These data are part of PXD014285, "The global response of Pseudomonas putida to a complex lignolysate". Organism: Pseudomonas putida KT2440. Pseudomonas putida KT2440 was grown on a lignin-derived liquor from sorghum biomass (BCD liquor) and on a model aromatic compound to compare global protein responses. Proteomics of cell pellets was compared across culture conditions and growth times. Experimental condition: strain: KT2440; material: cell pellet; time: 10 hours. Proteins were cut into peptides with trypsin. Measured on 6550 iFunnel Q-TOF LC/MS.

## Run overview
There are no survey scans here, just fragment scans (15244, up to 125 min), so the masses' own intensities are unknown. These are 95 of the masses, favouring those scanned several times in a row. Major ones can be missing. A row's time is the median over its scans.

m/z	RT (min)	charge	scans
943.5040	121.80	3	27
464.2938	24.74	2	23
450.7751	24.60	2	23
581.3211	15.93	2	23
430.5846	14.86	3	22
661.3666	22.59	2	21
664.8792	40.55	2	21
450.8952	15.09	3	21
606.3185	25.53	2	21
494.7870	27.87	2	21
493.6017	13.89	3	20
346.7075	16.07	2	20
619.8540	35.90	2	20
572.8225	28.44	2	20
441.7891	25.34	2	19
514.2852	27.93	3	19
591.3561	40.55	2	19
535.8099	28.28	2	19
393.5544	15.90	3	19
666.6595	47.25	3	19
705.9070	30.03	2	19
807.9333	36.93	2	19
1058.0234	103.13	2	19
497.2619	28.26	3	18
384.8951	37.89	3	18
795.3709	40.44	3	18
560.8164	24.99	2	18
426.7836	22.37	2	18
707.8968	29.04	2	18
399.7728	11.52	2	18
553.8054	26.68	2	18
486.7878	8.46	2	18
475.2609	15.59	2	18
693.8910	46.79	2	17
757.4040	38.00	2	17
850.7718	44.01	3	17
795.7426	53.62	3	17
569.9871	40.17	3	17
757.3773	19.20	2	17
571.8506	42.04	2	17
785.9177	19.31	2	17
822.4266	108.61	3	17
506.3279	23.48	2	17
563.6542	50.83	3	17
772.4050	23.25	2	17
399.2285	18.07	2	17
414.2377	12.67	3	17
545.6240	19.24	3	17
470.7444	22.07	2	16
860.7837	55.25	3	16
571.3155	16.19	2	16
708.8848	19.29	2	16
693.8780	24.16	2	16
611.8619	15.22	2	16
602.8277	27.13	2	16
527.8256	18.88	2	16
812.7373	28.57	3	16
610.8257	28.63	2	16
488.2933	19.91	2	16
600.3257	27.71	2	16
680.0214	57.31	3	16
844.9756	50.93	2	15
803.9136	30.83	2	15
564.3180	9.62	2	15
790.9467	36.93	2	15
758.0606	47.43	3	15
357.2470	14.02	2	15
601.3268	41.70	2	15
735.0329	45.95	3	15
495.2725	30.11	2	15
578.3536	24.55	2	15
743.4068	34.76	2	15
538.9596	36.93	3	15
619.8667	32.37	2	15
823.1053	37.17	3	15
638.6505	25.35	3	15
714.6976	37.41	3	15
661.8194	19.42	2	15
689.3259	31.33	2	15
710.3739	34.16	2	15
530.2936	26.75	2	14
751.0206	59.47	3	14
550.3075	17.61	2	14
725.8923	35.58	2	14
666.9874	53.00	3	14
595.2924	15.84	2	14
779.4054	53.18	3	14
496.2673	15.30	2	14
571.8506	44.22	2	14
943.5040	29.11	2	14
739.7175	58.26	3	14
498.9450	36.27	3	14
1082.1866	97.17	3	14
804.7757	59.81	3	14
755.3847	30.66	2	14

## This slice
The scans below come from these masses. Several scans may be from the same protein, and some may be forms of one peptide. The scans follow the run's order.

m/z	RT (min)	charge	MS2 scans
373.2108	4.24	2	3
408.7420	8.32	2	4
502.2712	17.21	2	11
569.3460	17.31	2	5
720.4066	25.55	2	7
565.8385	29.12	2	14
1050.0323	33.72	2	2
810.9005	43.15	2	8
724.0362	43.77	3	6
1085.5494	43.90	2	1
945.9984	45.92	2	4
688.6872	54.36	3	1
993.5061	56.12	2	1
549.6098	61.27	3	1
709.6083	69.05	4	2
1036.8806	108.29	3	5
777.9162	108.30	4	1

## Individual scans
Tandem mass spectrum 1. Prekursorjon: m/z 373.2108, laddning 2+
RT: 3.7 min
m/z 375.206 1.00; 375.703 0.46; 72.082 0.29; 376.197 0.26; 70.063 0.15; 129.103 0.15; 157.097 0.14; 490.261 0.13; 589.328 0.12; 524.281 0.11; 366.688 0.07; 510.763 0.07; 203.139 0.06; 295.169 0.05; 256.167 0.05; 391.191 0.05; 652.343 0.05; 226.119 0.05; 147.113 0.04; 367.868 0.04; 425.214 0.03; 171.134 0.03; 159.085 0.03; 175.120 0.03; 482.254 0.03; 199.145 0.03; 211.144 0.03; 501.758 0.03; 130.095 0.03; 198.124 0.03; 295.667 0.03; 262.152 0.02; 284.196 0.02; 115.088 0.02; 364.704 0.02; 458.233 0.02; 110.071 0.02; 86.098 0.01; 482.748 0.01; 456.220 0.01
Proposed sequence: GVVVESR
ID confidence: almost certain
Annotated peaks:
  175.120 y1+
  262.152 y2+
  391.191 y3+
  490.261 y4+
  589.328 y5+
  295.169 y5++
  157.097 b2+
  256.167 b3+
  129.103 a2+
  364.704 precursor-NH3++
  72.082 imm. V

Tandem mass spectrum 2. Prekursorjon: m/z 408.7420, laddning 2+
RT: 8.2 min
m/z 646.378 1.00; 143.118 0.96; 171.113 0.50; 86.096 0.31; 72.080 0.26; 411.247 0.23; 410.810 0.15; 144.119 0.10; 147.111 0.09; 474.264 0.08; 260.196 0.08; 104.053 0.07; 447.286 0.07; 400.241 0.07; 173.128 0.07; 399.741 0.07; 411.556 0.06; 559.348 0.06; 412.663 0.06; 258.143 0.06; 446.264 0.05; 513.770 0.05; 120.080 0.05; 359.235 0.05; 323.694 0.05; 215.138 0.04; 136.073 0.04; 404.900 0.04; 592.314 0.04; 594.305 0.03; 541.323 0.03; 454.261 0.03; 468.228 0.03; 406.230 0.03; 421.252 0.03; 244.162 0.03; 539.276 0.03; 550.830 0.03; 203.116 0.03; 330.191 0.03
Proposed sequence: AVSIADLK
ID confidence: highly likely
Annotated peaks:
  147.111 y1+
  260.196 y2+
  446.264 y4+
  559.348 y5+
  646.378 y6+
  323.694 y6++
  171.113 b2+
  258.143 b3+
  539.276 b6-H2O+
  143.118 a2+
  399.741 precursor-H2O++
  72.080 imm. V
  86.096 imm. L/I
  400.241 precursor-H2O++ M+1

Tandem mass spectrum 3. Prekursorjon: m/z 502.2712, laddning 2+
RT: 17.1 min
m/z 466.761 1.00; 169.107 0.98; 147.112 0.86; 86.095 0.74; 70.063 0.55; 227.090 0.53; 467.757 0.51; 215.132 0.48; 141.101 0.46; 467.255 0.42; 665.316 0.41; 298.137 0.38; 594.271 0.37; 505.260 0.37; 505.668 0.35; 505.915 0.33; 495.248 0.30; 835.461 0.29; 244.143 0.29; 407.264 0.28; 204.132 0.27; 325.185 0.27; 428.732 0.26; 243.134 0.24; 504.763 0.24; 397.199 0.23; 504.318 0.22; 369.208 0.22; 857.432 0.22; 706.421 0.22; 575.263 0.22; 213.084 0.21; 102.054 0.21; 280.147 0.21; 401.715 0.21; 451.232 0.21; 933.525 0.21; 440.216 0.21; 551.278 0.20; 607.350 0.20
Proposed sequence: APEVAEFLK
ID confidence: almost certain
Annotated peaks:
  147.112 y1+
  407.264 y3+
  607.350 y5+
  706.421 y6+
  835.461 y7+
  466.761 y8++
  298.137 b3+
  857.432 b8+
  141.101 a2+
  70.063 imm. P
  86.095 imm. L/I
  102.054 imm. E

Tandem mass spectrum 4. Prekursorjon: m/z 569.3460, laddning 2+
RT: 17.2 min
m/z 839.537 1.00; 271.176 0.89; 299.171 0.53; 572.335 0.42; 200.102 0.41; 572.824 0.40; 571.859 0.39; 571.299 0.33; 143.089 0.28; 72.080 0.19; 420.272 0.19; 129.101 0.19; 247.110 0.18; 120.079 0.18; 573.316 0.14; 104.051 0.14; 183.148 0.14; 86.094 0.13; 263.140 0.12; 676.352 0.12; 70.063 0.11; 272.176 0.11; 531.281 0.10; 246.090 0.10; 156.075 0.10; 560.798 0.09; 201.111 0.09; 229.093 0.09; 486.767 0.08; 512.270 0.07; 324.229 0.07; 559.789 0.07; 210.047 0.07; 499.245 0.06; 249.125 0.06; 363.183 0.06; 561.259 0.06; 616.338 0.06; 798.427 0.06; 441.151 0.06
Proposed sequence: AAGVPLVVAVNK
ID confidence: about even
Annotated peaks:
  839.537 y8+
  420.272 y8++
  200.102 b3+
  299.171 b4+
  129.101 y1-H2O+
  271.176 a4+
  70.063 imm. P
  72.080 imm. V
  86.094 imm. L/I

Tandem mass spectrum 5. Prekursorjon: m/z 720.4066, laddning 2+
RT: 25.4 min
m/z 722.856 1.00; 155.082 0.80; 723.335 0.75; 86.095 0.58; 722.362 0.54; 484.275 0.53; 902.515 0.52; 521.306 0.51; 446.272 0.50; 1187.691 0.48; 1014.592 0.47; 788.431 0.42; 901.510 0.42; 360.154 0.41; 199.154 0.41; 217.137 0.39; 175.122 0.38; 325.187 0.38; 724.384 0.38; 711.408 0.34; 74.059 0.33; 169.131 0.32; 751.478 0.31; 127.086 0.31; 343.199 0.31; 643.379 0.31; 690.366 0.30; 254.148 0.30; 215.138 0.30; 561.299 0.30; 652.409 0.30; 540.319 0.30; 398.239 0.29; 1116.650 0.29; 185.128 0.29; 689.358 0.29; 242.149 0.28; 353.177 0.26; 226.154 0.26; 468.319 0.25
Proposed sequence: GPVATILVQDGTLR
ID confidence: almost certain
Annotated peaks:
  175.122 y1+
  446.272 y4+
  561.299 y5+
  689.358 y6+
  788.431 y7+
  901.510 y8+
  1014.592 y9+
  643.379 y12++
  155.082 b2+
  254.148 b3+
  325.187 b4+
  652.409 b7+
  751.478 b8+
  521.306 b6-H2O+
  127.086 a2+
  226.154 a3+
  711.408 precursor-H2O++
  215.138 int(TI)
  74.059 imm. T
  86.095 imm. L/I

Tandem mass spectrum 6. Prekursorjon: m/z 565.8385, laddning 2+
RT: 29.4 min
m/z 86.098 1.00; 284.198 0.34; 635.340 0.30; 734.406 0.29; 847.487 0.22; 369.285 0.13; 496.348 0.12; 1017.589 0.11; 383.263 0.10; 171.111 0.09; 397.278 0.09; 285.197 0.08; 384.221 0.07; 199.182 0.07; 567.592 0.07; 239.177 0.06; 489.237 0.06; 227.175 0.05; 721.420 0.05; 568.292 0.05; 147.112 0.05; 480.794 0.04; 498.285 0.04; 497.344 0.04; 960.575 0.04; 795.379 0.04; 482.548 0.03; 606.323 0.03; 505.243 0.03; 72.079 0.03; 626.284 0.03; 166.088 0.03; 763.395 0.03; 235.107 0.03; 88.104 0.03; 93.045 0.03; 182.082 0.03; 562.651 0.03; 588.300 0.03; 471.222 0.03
Proposed sequence: IGLIVPEYVK
ID confidence: almost certain
Annotated peaks:
  147.112 y1+
  635.340 y5+
  734.406 y6+
  847.487 y7+
  960.575 y8+
  480.794 y8++
  1017.589 y9+
  171.111 b2+
  284.198 b3+
  397.278 b4+
  496.348 b5+
  369.285 a4+
  227.175 int(LI)
  383.263 int(GLIV)
  72.079 imm. V
  86.098 imm. L/I

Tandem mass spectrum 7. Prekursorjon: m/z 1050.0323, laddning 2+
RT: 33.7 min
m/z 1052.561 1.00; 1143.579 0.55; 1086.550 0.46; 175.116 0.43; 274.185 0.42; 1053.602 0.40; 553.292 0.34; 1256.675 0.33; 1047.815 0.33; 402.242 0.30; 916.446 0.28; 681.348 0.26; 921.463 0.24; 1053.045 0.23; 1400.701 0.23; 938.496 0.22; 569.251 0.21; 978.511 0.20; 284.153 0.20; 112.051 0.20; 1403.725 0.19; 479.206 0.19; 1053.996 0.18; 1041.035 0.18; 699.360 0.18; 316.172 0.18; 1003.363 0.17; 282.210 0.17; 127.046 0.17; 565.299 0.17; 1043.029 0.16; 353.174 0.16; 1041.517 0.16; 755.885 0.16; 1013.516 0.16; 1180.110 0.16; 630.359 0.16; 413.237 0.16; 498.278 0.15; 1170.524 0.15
Proposed sequence: GSLEALQGSLGGLGNDEVQVR
ID confidence: almost certain
Annotated peaks:
  175.116 y1+
  274.185 y2+
  402.242 y3+
  630.359 y5+
  916.446 y8+
  1086.550 y10+
  1143.579 y11+
  1256.675 y12+
  1400.701 y14+
  921.463 y18++
  699.360 b7+
  1013.516 b11+
  755.885 y15-H2O++
  553.292 b6-H2O+
  681.348 b7-H2O+
  938.496 b10-H2O+
  1041.035 precursor-H2O++
  1041.517 precursor-NH3++

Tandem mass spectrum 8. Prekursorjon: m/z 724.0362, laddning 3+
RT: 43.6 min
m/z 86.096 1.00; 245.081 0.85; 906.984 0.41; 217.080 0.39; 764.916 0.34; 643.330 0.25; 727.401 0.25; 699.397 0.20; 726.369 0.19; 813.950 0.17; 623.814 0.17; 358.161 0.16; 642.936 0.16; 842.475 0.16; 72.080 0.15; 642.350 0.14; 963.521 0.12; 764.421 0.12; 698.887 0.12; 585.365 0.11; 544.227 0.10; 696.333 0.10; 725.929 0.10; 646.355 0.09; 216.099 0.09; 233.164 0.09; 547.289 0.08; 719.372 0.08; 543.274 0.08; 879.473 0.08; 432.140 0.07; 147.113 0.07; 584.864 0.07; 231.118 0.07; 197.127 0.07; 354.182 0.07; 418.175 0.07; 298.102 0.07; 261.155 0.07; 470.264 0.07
Proposed sequence: DEIGEVMLAIQEGAKPEAAAK
ID confidence: highly likely
Annotated peaks:
  147.113 y1+
  842.475 y9+
  642.350 y13++
  698.887 y14++
  764.421 y15++
  813.950 y16++
  906.984 y18++
  963.521 y19++
  245.081 b2+
  358.161 b3+
  544.227 b5+
  217.080 a2+
  231.118 int(VM)
  72.080 imm. V
  86.096 imm. L/I

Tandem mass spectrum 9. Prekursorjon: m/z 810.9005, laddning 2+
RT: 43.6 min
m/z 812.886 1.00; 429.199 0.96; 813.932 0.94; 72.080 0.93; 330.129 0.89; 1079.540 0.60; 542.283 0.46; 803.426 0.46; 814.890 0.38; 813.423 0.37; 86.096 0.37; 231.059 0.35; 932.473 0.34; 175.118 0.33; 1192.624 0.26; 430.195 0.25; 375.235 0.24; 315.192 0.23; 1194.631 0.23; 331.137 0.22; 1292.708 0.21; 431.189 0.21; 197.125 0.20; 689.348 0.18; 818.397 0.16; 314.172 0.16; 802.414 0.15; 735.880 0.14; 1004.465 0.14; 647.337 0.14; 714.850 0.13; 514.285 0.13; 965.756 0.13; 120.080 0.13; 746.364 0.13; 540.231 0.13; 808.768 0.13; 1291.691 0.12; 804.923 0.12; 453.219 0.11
Proposed sequence: DDVVIFEGELESLR
ID confidence: almost certain
Annotated peaks:
  175.118 y1+
  375.235 y3+
  803.426 y7+
  932.473 y8+
  1079.540 y9+
  1192.624 y10+
  1291.691 y11+
  231.059 b2+
  330.129 b3+
  429.199 b4+
  542.283 b5+
  689.348 b6+
  818.397 b7+
  1004.465 b9+
  514.285 a5+
  314.172 int(DVV)
  72.080 imm. V
  86.096 imm. L/I
  120.080 imm. F

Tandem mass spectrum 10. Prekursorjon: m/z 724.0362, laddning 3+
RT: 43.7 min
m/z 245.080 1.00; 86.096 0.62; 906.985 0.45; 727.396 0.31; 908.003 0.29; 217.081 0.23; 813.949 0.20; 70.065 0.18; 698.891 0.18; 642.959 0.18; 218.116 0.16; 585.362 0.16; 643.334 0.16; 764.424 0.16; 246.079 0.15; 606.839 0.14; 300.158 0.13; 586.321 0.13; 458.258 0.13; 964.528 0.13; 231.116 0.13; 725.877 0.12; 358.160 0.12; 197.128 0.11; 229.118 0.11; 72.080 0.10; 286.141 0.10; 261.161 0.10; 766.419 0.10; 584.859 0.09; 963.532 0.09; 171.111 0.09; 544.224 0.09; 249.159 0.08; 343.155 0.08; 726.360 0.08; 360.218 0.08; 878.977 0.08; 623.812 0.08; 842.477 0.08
The same precursor as scan 8 and at about the same time. Shared peaks include that scan's b3+, b5+, y9+, y14++, y15++, y16++, y18++ and y19++.
Proposed sequence: DEIGEVMLAIQEGAKPEAAAK
ID confidence: highly likely
Annotated peaks:
  360.218 y4+
  586.321 y6+
  842.477 y9+
  606.839 y12++
  698.891 y14++
  764.424 y15++
  813.949 y16++
  906.985 y18++
  963.532 y19++
  245.080 b2+
  358.160 b3+
  544.224 b5+
  217.081 a2+
  171.111 int(IG)
  229.118 int(EV)
  231.116 int(VM)
  286.141 int(GEV)
  300.158 int(EIG)
  70.065 imm. P
  72.080 imm. V
  86.096 imm. L/I

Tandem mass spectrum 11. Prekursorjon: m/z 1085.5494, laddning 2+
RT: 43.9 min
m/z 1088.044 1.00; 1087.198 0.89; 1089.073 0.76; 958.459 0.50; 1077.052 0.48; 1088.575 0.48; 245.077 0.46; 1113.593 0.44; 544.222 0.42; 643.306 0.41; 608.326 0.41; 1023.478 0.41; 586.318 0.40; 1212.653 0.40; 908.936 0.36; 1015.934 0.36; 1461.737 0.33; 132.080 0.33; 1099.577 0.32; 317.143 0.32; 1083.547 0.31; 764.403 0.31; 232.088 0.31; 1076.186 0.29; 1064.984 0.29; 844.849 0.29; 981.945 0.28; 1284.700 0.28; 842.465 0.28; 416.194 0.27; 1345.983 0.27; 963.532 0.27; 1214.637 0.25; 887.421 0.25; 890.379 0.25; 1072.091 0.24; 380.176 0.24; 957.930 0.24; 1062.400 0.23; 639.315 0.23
The same neutral mass as scan 8, at another charge and at about the same time. Recurring here: that scan's b2+, b5+, y9+, y15++ and y19++.
Proposed sequence: DEIGEVMLAIQEGAKPEAAAK
ID confidence: highly likely
Annotated peaks:
  586.318 y6+
  842.465 y9+
  1099.577 y11+
  1212.653 y12+
  764.403 y15++
  963.532 y19++
  245.077 b2+
  544.222 b5+
  643.306 b6+
  887.421 b8+
  958.459 b9+
  1077.052 precursor-NH3++

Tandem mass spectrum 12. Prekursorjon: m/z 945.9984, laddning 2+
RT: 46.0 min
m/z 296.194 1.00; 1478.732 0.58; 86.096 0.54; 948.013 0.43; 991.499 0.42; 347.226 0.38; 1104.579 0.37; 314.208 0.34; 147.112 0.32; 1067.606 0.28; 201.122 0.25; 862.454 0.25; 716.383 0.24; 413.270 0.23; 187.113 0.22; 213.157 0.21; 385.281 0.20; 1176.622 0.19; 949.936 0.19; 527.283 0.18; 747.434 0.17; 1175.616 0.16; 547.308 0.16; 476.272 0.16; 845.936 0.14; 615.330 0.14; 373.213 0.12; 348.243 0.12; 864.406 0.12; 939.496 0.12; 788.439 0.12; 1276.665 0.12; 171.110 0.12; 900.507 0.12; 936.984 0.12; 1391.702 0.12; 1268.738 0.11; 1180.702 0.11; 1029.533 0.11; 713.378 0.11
Proposed sequence: VTLVSDTALEDSLAESLK
ID confidence: highly likely
Annotated peaks:
  147.112 y1+
  347.226 y3+
  476.272 y4+
  547.308 y5+
  747.434 y7+
  862.454 y8+
  991.499 y9+
  1104.579 y10+
  1175.616 y11+
  1276.665 y12+
  1391.702 y13+
  1478.732 y14+
  845.936 y16++
  201.122 b2+
  314.208 b3+
  413.270 b4+
  615.330 b6+
  716.383 b7+
  900.507 b9+
  1029.533 b10+
  296.194 b3-H2O+
  385.281 a4+
  936.984 precursor-H2O++
  86.096 imm. L/I
  1176.622 y11+ M+1

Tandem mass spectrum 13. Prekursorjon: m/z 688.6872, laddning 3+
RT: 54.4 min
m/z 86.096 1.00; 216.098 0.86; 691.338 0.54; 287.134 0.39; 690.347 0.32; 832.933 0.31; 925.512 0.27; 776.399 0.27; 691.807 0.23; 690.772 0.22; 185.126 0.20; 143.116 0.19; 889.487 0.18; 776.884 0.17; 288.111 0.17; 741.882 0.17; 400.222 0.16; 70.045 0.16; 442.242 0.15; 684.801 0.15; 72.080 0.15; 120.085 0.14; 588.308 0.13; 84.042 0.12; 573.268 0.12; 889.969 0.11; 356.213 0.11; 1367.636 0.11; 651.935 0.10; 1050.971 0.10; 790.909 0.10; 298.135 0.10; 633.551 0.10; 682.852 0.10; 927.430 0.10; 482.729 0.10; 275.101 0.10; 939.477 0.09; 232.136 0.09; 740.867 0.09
Proposed sequence: SQALLALADAIEAHGDELAR
ID confidence: highly likely
Annotated peaks:
  1367.636 y13+
  740.867 y14++
  776.399 y15++
  832.933 y16++
  889.487 y17++
  216.098 b2+
  287.134 b3+
  400.222 b4+
  185.126 int(AL)
  86.096 imm. L/I

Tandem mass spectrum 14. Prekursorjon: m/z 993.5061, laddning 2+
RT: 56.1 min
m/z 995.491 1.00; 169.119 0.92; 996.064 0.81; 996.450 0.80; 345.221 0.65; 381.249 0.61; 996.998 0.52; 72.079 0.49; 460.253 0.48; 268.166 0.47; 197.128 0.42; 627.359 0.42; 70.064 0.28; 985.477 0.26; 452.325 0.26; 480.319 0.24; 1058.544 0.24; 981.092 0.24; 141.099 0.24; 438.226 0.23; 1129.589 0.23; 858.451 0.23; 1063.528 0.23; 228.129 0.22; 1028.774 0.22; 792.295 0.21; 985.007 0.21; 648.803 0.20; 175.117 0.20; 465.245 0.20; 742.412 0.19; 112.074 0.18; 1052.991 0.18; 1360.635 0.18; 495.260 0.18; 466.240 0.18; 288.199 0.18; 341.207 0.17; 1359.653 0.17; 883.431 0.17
Proposed sequence: APVLVFDDADIDAAIDGIR
ID confidence: almost certain
Annotated peaks:
  175.117 y1+
  288.199 y2+
  345.221 y3+
  460.253 y4+
  1058.544 y10+
  1129.589 y11+
  1359.653 y13+
  268.166 b3+
  381.249 b4+
  480.319 b5+
  742.412 b7+
  141.099 a2+
  452.325 a5+
  985.007 precursor-NH3++
  70.064 imm. P
  72.079 imm. V

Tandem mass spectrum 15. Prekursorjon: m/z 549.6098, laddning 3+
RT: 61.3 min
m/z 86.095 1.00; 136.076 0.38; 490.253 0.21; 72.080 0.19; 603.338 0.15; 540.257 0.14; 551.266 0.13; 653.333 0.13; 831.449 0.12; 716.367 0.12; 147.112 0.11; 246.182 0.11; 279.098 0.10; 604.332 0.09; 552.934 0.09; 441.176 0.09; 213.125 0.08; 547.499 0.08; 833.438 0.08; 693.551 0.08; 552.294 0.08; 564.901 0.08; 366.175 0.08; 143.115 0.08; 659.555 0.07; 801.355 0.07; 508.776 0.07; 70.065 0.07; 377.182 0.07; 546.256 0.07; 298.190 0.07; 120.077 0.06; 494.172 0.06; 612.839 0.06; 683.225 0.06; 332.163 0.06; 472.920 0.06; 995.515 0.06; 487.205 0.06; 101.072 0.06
Proposed sequence: YYNVIYDIIEDVK
ID confidence: almost certain
Annotated peaks:
  147.112 y1+
  246.182 y2+
  490.253 y4+
  603.338 y5+
  831.449 y7+
  441.176 b3+
  653.333 b5+
  279.098 int(YD)
  377.182 int(YNV)
  72.080 imm. V
  86.095 imm. L/I
  136.076 imm. Y

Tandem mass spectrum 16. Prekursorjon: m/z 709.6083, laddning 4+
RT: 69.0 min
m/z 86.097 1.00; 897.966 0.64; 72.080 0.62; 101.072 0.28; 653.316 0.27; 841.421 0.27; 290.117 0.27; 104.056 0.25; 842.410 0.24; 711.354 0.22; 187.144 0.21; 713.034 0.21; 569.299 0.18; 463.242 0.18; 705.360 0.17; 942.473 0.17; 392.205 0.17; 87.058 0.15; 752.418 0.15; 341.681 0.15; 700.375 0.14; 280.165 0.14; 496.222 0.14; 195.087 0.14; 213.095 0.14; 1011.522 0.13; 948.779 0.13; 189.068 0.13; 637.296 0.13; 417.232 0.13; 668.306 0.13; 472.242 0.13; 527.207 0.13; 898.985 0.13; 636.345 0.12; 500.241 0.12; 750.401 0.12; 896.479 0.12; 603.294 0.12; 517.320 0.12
Proposed sequence: MGTPVTINQVLDQETAQLIAEELGHK
ID confidence: highly likely
Annotated peaks:
  392.205 y7++
  896.479 y8+
  841.421 y15++
  897.966 y16++
  1011.522 y18++
  750.401 y20+++
  189.068 b2+
  290.117 b3+
  700.375 b7+
  942.473 b9+
  711.354 y13-NH3++
  705.360 precursor-NH3++++
  195.087 int(GH)
  72.080 imm. V
  86.097 imm. L/I
  101.072 imm. Q
  104.056 imm. M

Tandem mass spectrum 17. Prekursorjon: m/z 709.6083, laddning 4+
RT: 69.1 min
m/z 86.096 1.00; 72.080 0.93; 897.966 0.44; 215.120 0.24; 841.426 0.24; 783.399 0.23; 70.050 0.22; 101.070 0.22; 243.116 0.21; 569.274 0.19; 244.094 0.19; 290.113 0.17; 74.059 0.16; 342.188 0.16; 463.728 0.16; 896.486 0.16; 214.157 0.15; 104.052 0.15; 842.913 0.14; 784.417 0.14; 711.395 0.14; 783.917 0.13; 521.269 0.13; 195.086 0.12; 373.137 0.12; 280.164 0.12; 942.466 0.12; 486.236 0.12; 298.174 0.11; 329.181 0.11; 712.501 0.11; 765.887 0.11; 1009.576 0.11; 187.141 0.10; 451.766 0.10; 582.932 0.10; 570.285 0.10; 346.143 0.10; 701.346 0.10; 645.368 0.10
Same precursor as scan 16 and at about the same time. Shared peaks include that scan's b3+, b9+, y8+, y15++ and y16++.
Proposed sequence: MGTPVTINQVLDQETAQLIAEELGHK
ID confidence: highly likely
Annotated peaks:
  74.059 y1++
  783.399 y7+
  896.486 y8+
  1009.576 y9+
  783.917 y14++
  841.426 y15++
  897.966 y16++
  290.113 b3+
  486.236 b5+
  942.466 b9+
  569.274 b6-H2O+
  195.086 int(GH)
  244.094 int(DQ)
  280.164 int(TPV-H2O)
  298.174 int(TPV)
  329.181 int(TIN)
  373.137 int(DQE)
  72.080 imm. V
  86.096 imm. L/I
  101.070 imm. Q
  104.052 imm. M
  784.417 y14++ M+1

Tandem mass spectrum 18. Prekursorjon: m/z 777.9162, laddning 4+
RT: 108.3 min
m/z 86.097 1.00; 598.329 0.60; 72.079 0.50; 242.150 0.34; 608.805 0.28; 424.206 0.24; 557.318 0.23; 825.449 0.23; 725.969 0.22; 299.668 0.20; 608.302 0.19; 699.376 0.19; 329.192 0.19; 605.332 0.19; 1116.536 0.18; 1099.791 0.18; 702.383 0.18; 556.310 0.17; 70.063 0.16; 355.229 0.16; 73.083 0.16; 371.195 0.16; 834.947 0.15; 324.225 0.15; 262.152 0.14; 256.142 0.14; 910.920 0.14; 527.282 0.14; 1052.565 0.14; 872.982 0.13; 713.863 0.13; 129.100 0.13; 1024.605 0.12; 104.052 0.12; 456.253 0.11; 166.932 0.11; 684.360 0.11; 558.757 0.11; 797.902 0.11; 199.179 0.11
Proposed sequence: MGTGVDELLEAVLLQAEILELTATPTAPGR
ID confidence: about even
Annotated peaks:
  329.192 y3+
  598.329 y6+
  299.668 y6++
  699.376 y7+
  825.449 y16-H2O++
  242.150 int(LQ)
  70.063 imm. P
  72.079 imm. V
  86.097 imm. L/I
  104.052 imm. M

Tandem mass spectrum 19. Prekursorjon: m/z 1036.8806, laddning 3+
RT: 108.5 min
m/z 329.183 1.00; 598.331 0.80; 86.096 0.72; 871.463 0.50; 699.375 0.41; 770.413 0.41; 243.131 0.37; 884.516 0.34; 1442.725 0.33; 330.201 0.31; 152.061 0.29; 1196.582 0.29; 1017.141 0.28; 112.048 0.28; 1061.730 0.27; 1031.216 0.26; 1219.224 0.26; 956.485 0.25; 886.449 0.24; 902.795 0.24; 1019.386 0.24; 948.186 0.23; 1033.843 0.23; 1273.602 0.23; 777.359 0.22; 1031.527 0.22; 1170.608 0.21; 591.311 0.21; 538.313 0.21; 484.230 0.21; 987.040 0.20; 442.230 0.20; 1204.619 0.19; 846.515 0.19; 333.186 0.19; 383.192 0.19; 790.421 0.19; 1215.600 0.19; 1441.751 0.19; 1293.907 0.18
Proposed sequence: MGTGVDELLEAVLLQAEILELTATPTAPGR
ID confidence: about even
Annotated peaks:
  598.331 y6+
  699.375 y7+
  770.413 y8+
  871.463 y9+
  1215.600 b12+
  1441.751 b14+
  1031.216 precursor-NH3+++
  442.230 int(LQAE)
  86.096 imm. L/I

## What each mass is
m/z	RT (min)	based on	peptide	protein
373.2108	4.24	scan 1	GVVVESR	infB
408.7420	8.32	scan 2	AVSIADLK	betX
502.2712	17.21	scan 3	APEVAEFLK	betX
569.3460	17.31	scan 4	AAGVPLVVAVNK (uncertain)	infB, if the peptide is right
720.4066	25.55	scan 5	GPVATILVQDGTLR	infB
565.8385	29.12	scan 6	IGLIVPEYVK	betX
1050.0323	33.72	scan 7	GSLEALQGSLGGLGNDEVQVR	infB
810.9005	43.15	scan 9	DDVVIFEGELESLR	infB
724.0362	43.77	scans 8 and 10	DEIGEVMLAIQEGAKPEAAAK	betX
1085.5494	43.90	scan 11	DEIGEVMLAIQEGAKPEAAAK	betX
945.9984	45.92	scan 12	VTLVSDTALEDSLAESLK	infB
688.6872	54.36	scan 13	SQALLALADAIEAHGDELAR	patD
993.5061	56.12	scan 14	APVLVFDDADIDAAIDGIR	patD
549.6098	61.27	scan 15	YYNVIYDIIEDVK	infB
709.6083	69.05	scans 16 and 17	MGTPVTINQVLDQETAQLIAEELGHK	infB
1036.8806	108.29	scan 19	MGTGVDELLEAVLLQAEILELTATPTAPGR (uncertain)	infB, if the peptide is right
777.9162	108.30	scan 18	MGTGVDELLEAVLLQAEILELTATPTAPGR (uncertain)	infB, if the peptide is right

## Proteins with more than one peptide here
- Scans 1, 5, 7, 9, 12, 15, 16 and 17: 7 peptides of Translation initiation factor IF-2 (infB, Q88DV7). These scans cover residues 296-339, 524-530, 536-549, 656-676, 724-736 and 790-803 of its 846 residues. Scans 4, 18 and 19 may belong here too.
- Scans 2, 3, 6, 8, 10 and 11: 4 peptides of Choline / betaine / carnitine ABC transporter-substrate binding protein BetX (betX, Q88M34). These scans cover residues 116-133, 235-243 and 251-271 of its 287 residues.
- Scans 13 and 14: 2 peptides of Medium chain aldehyde dehydrogenase (patD, Q88MT7). These scans cover residues 64-83 and 251-269 of its 474 residues.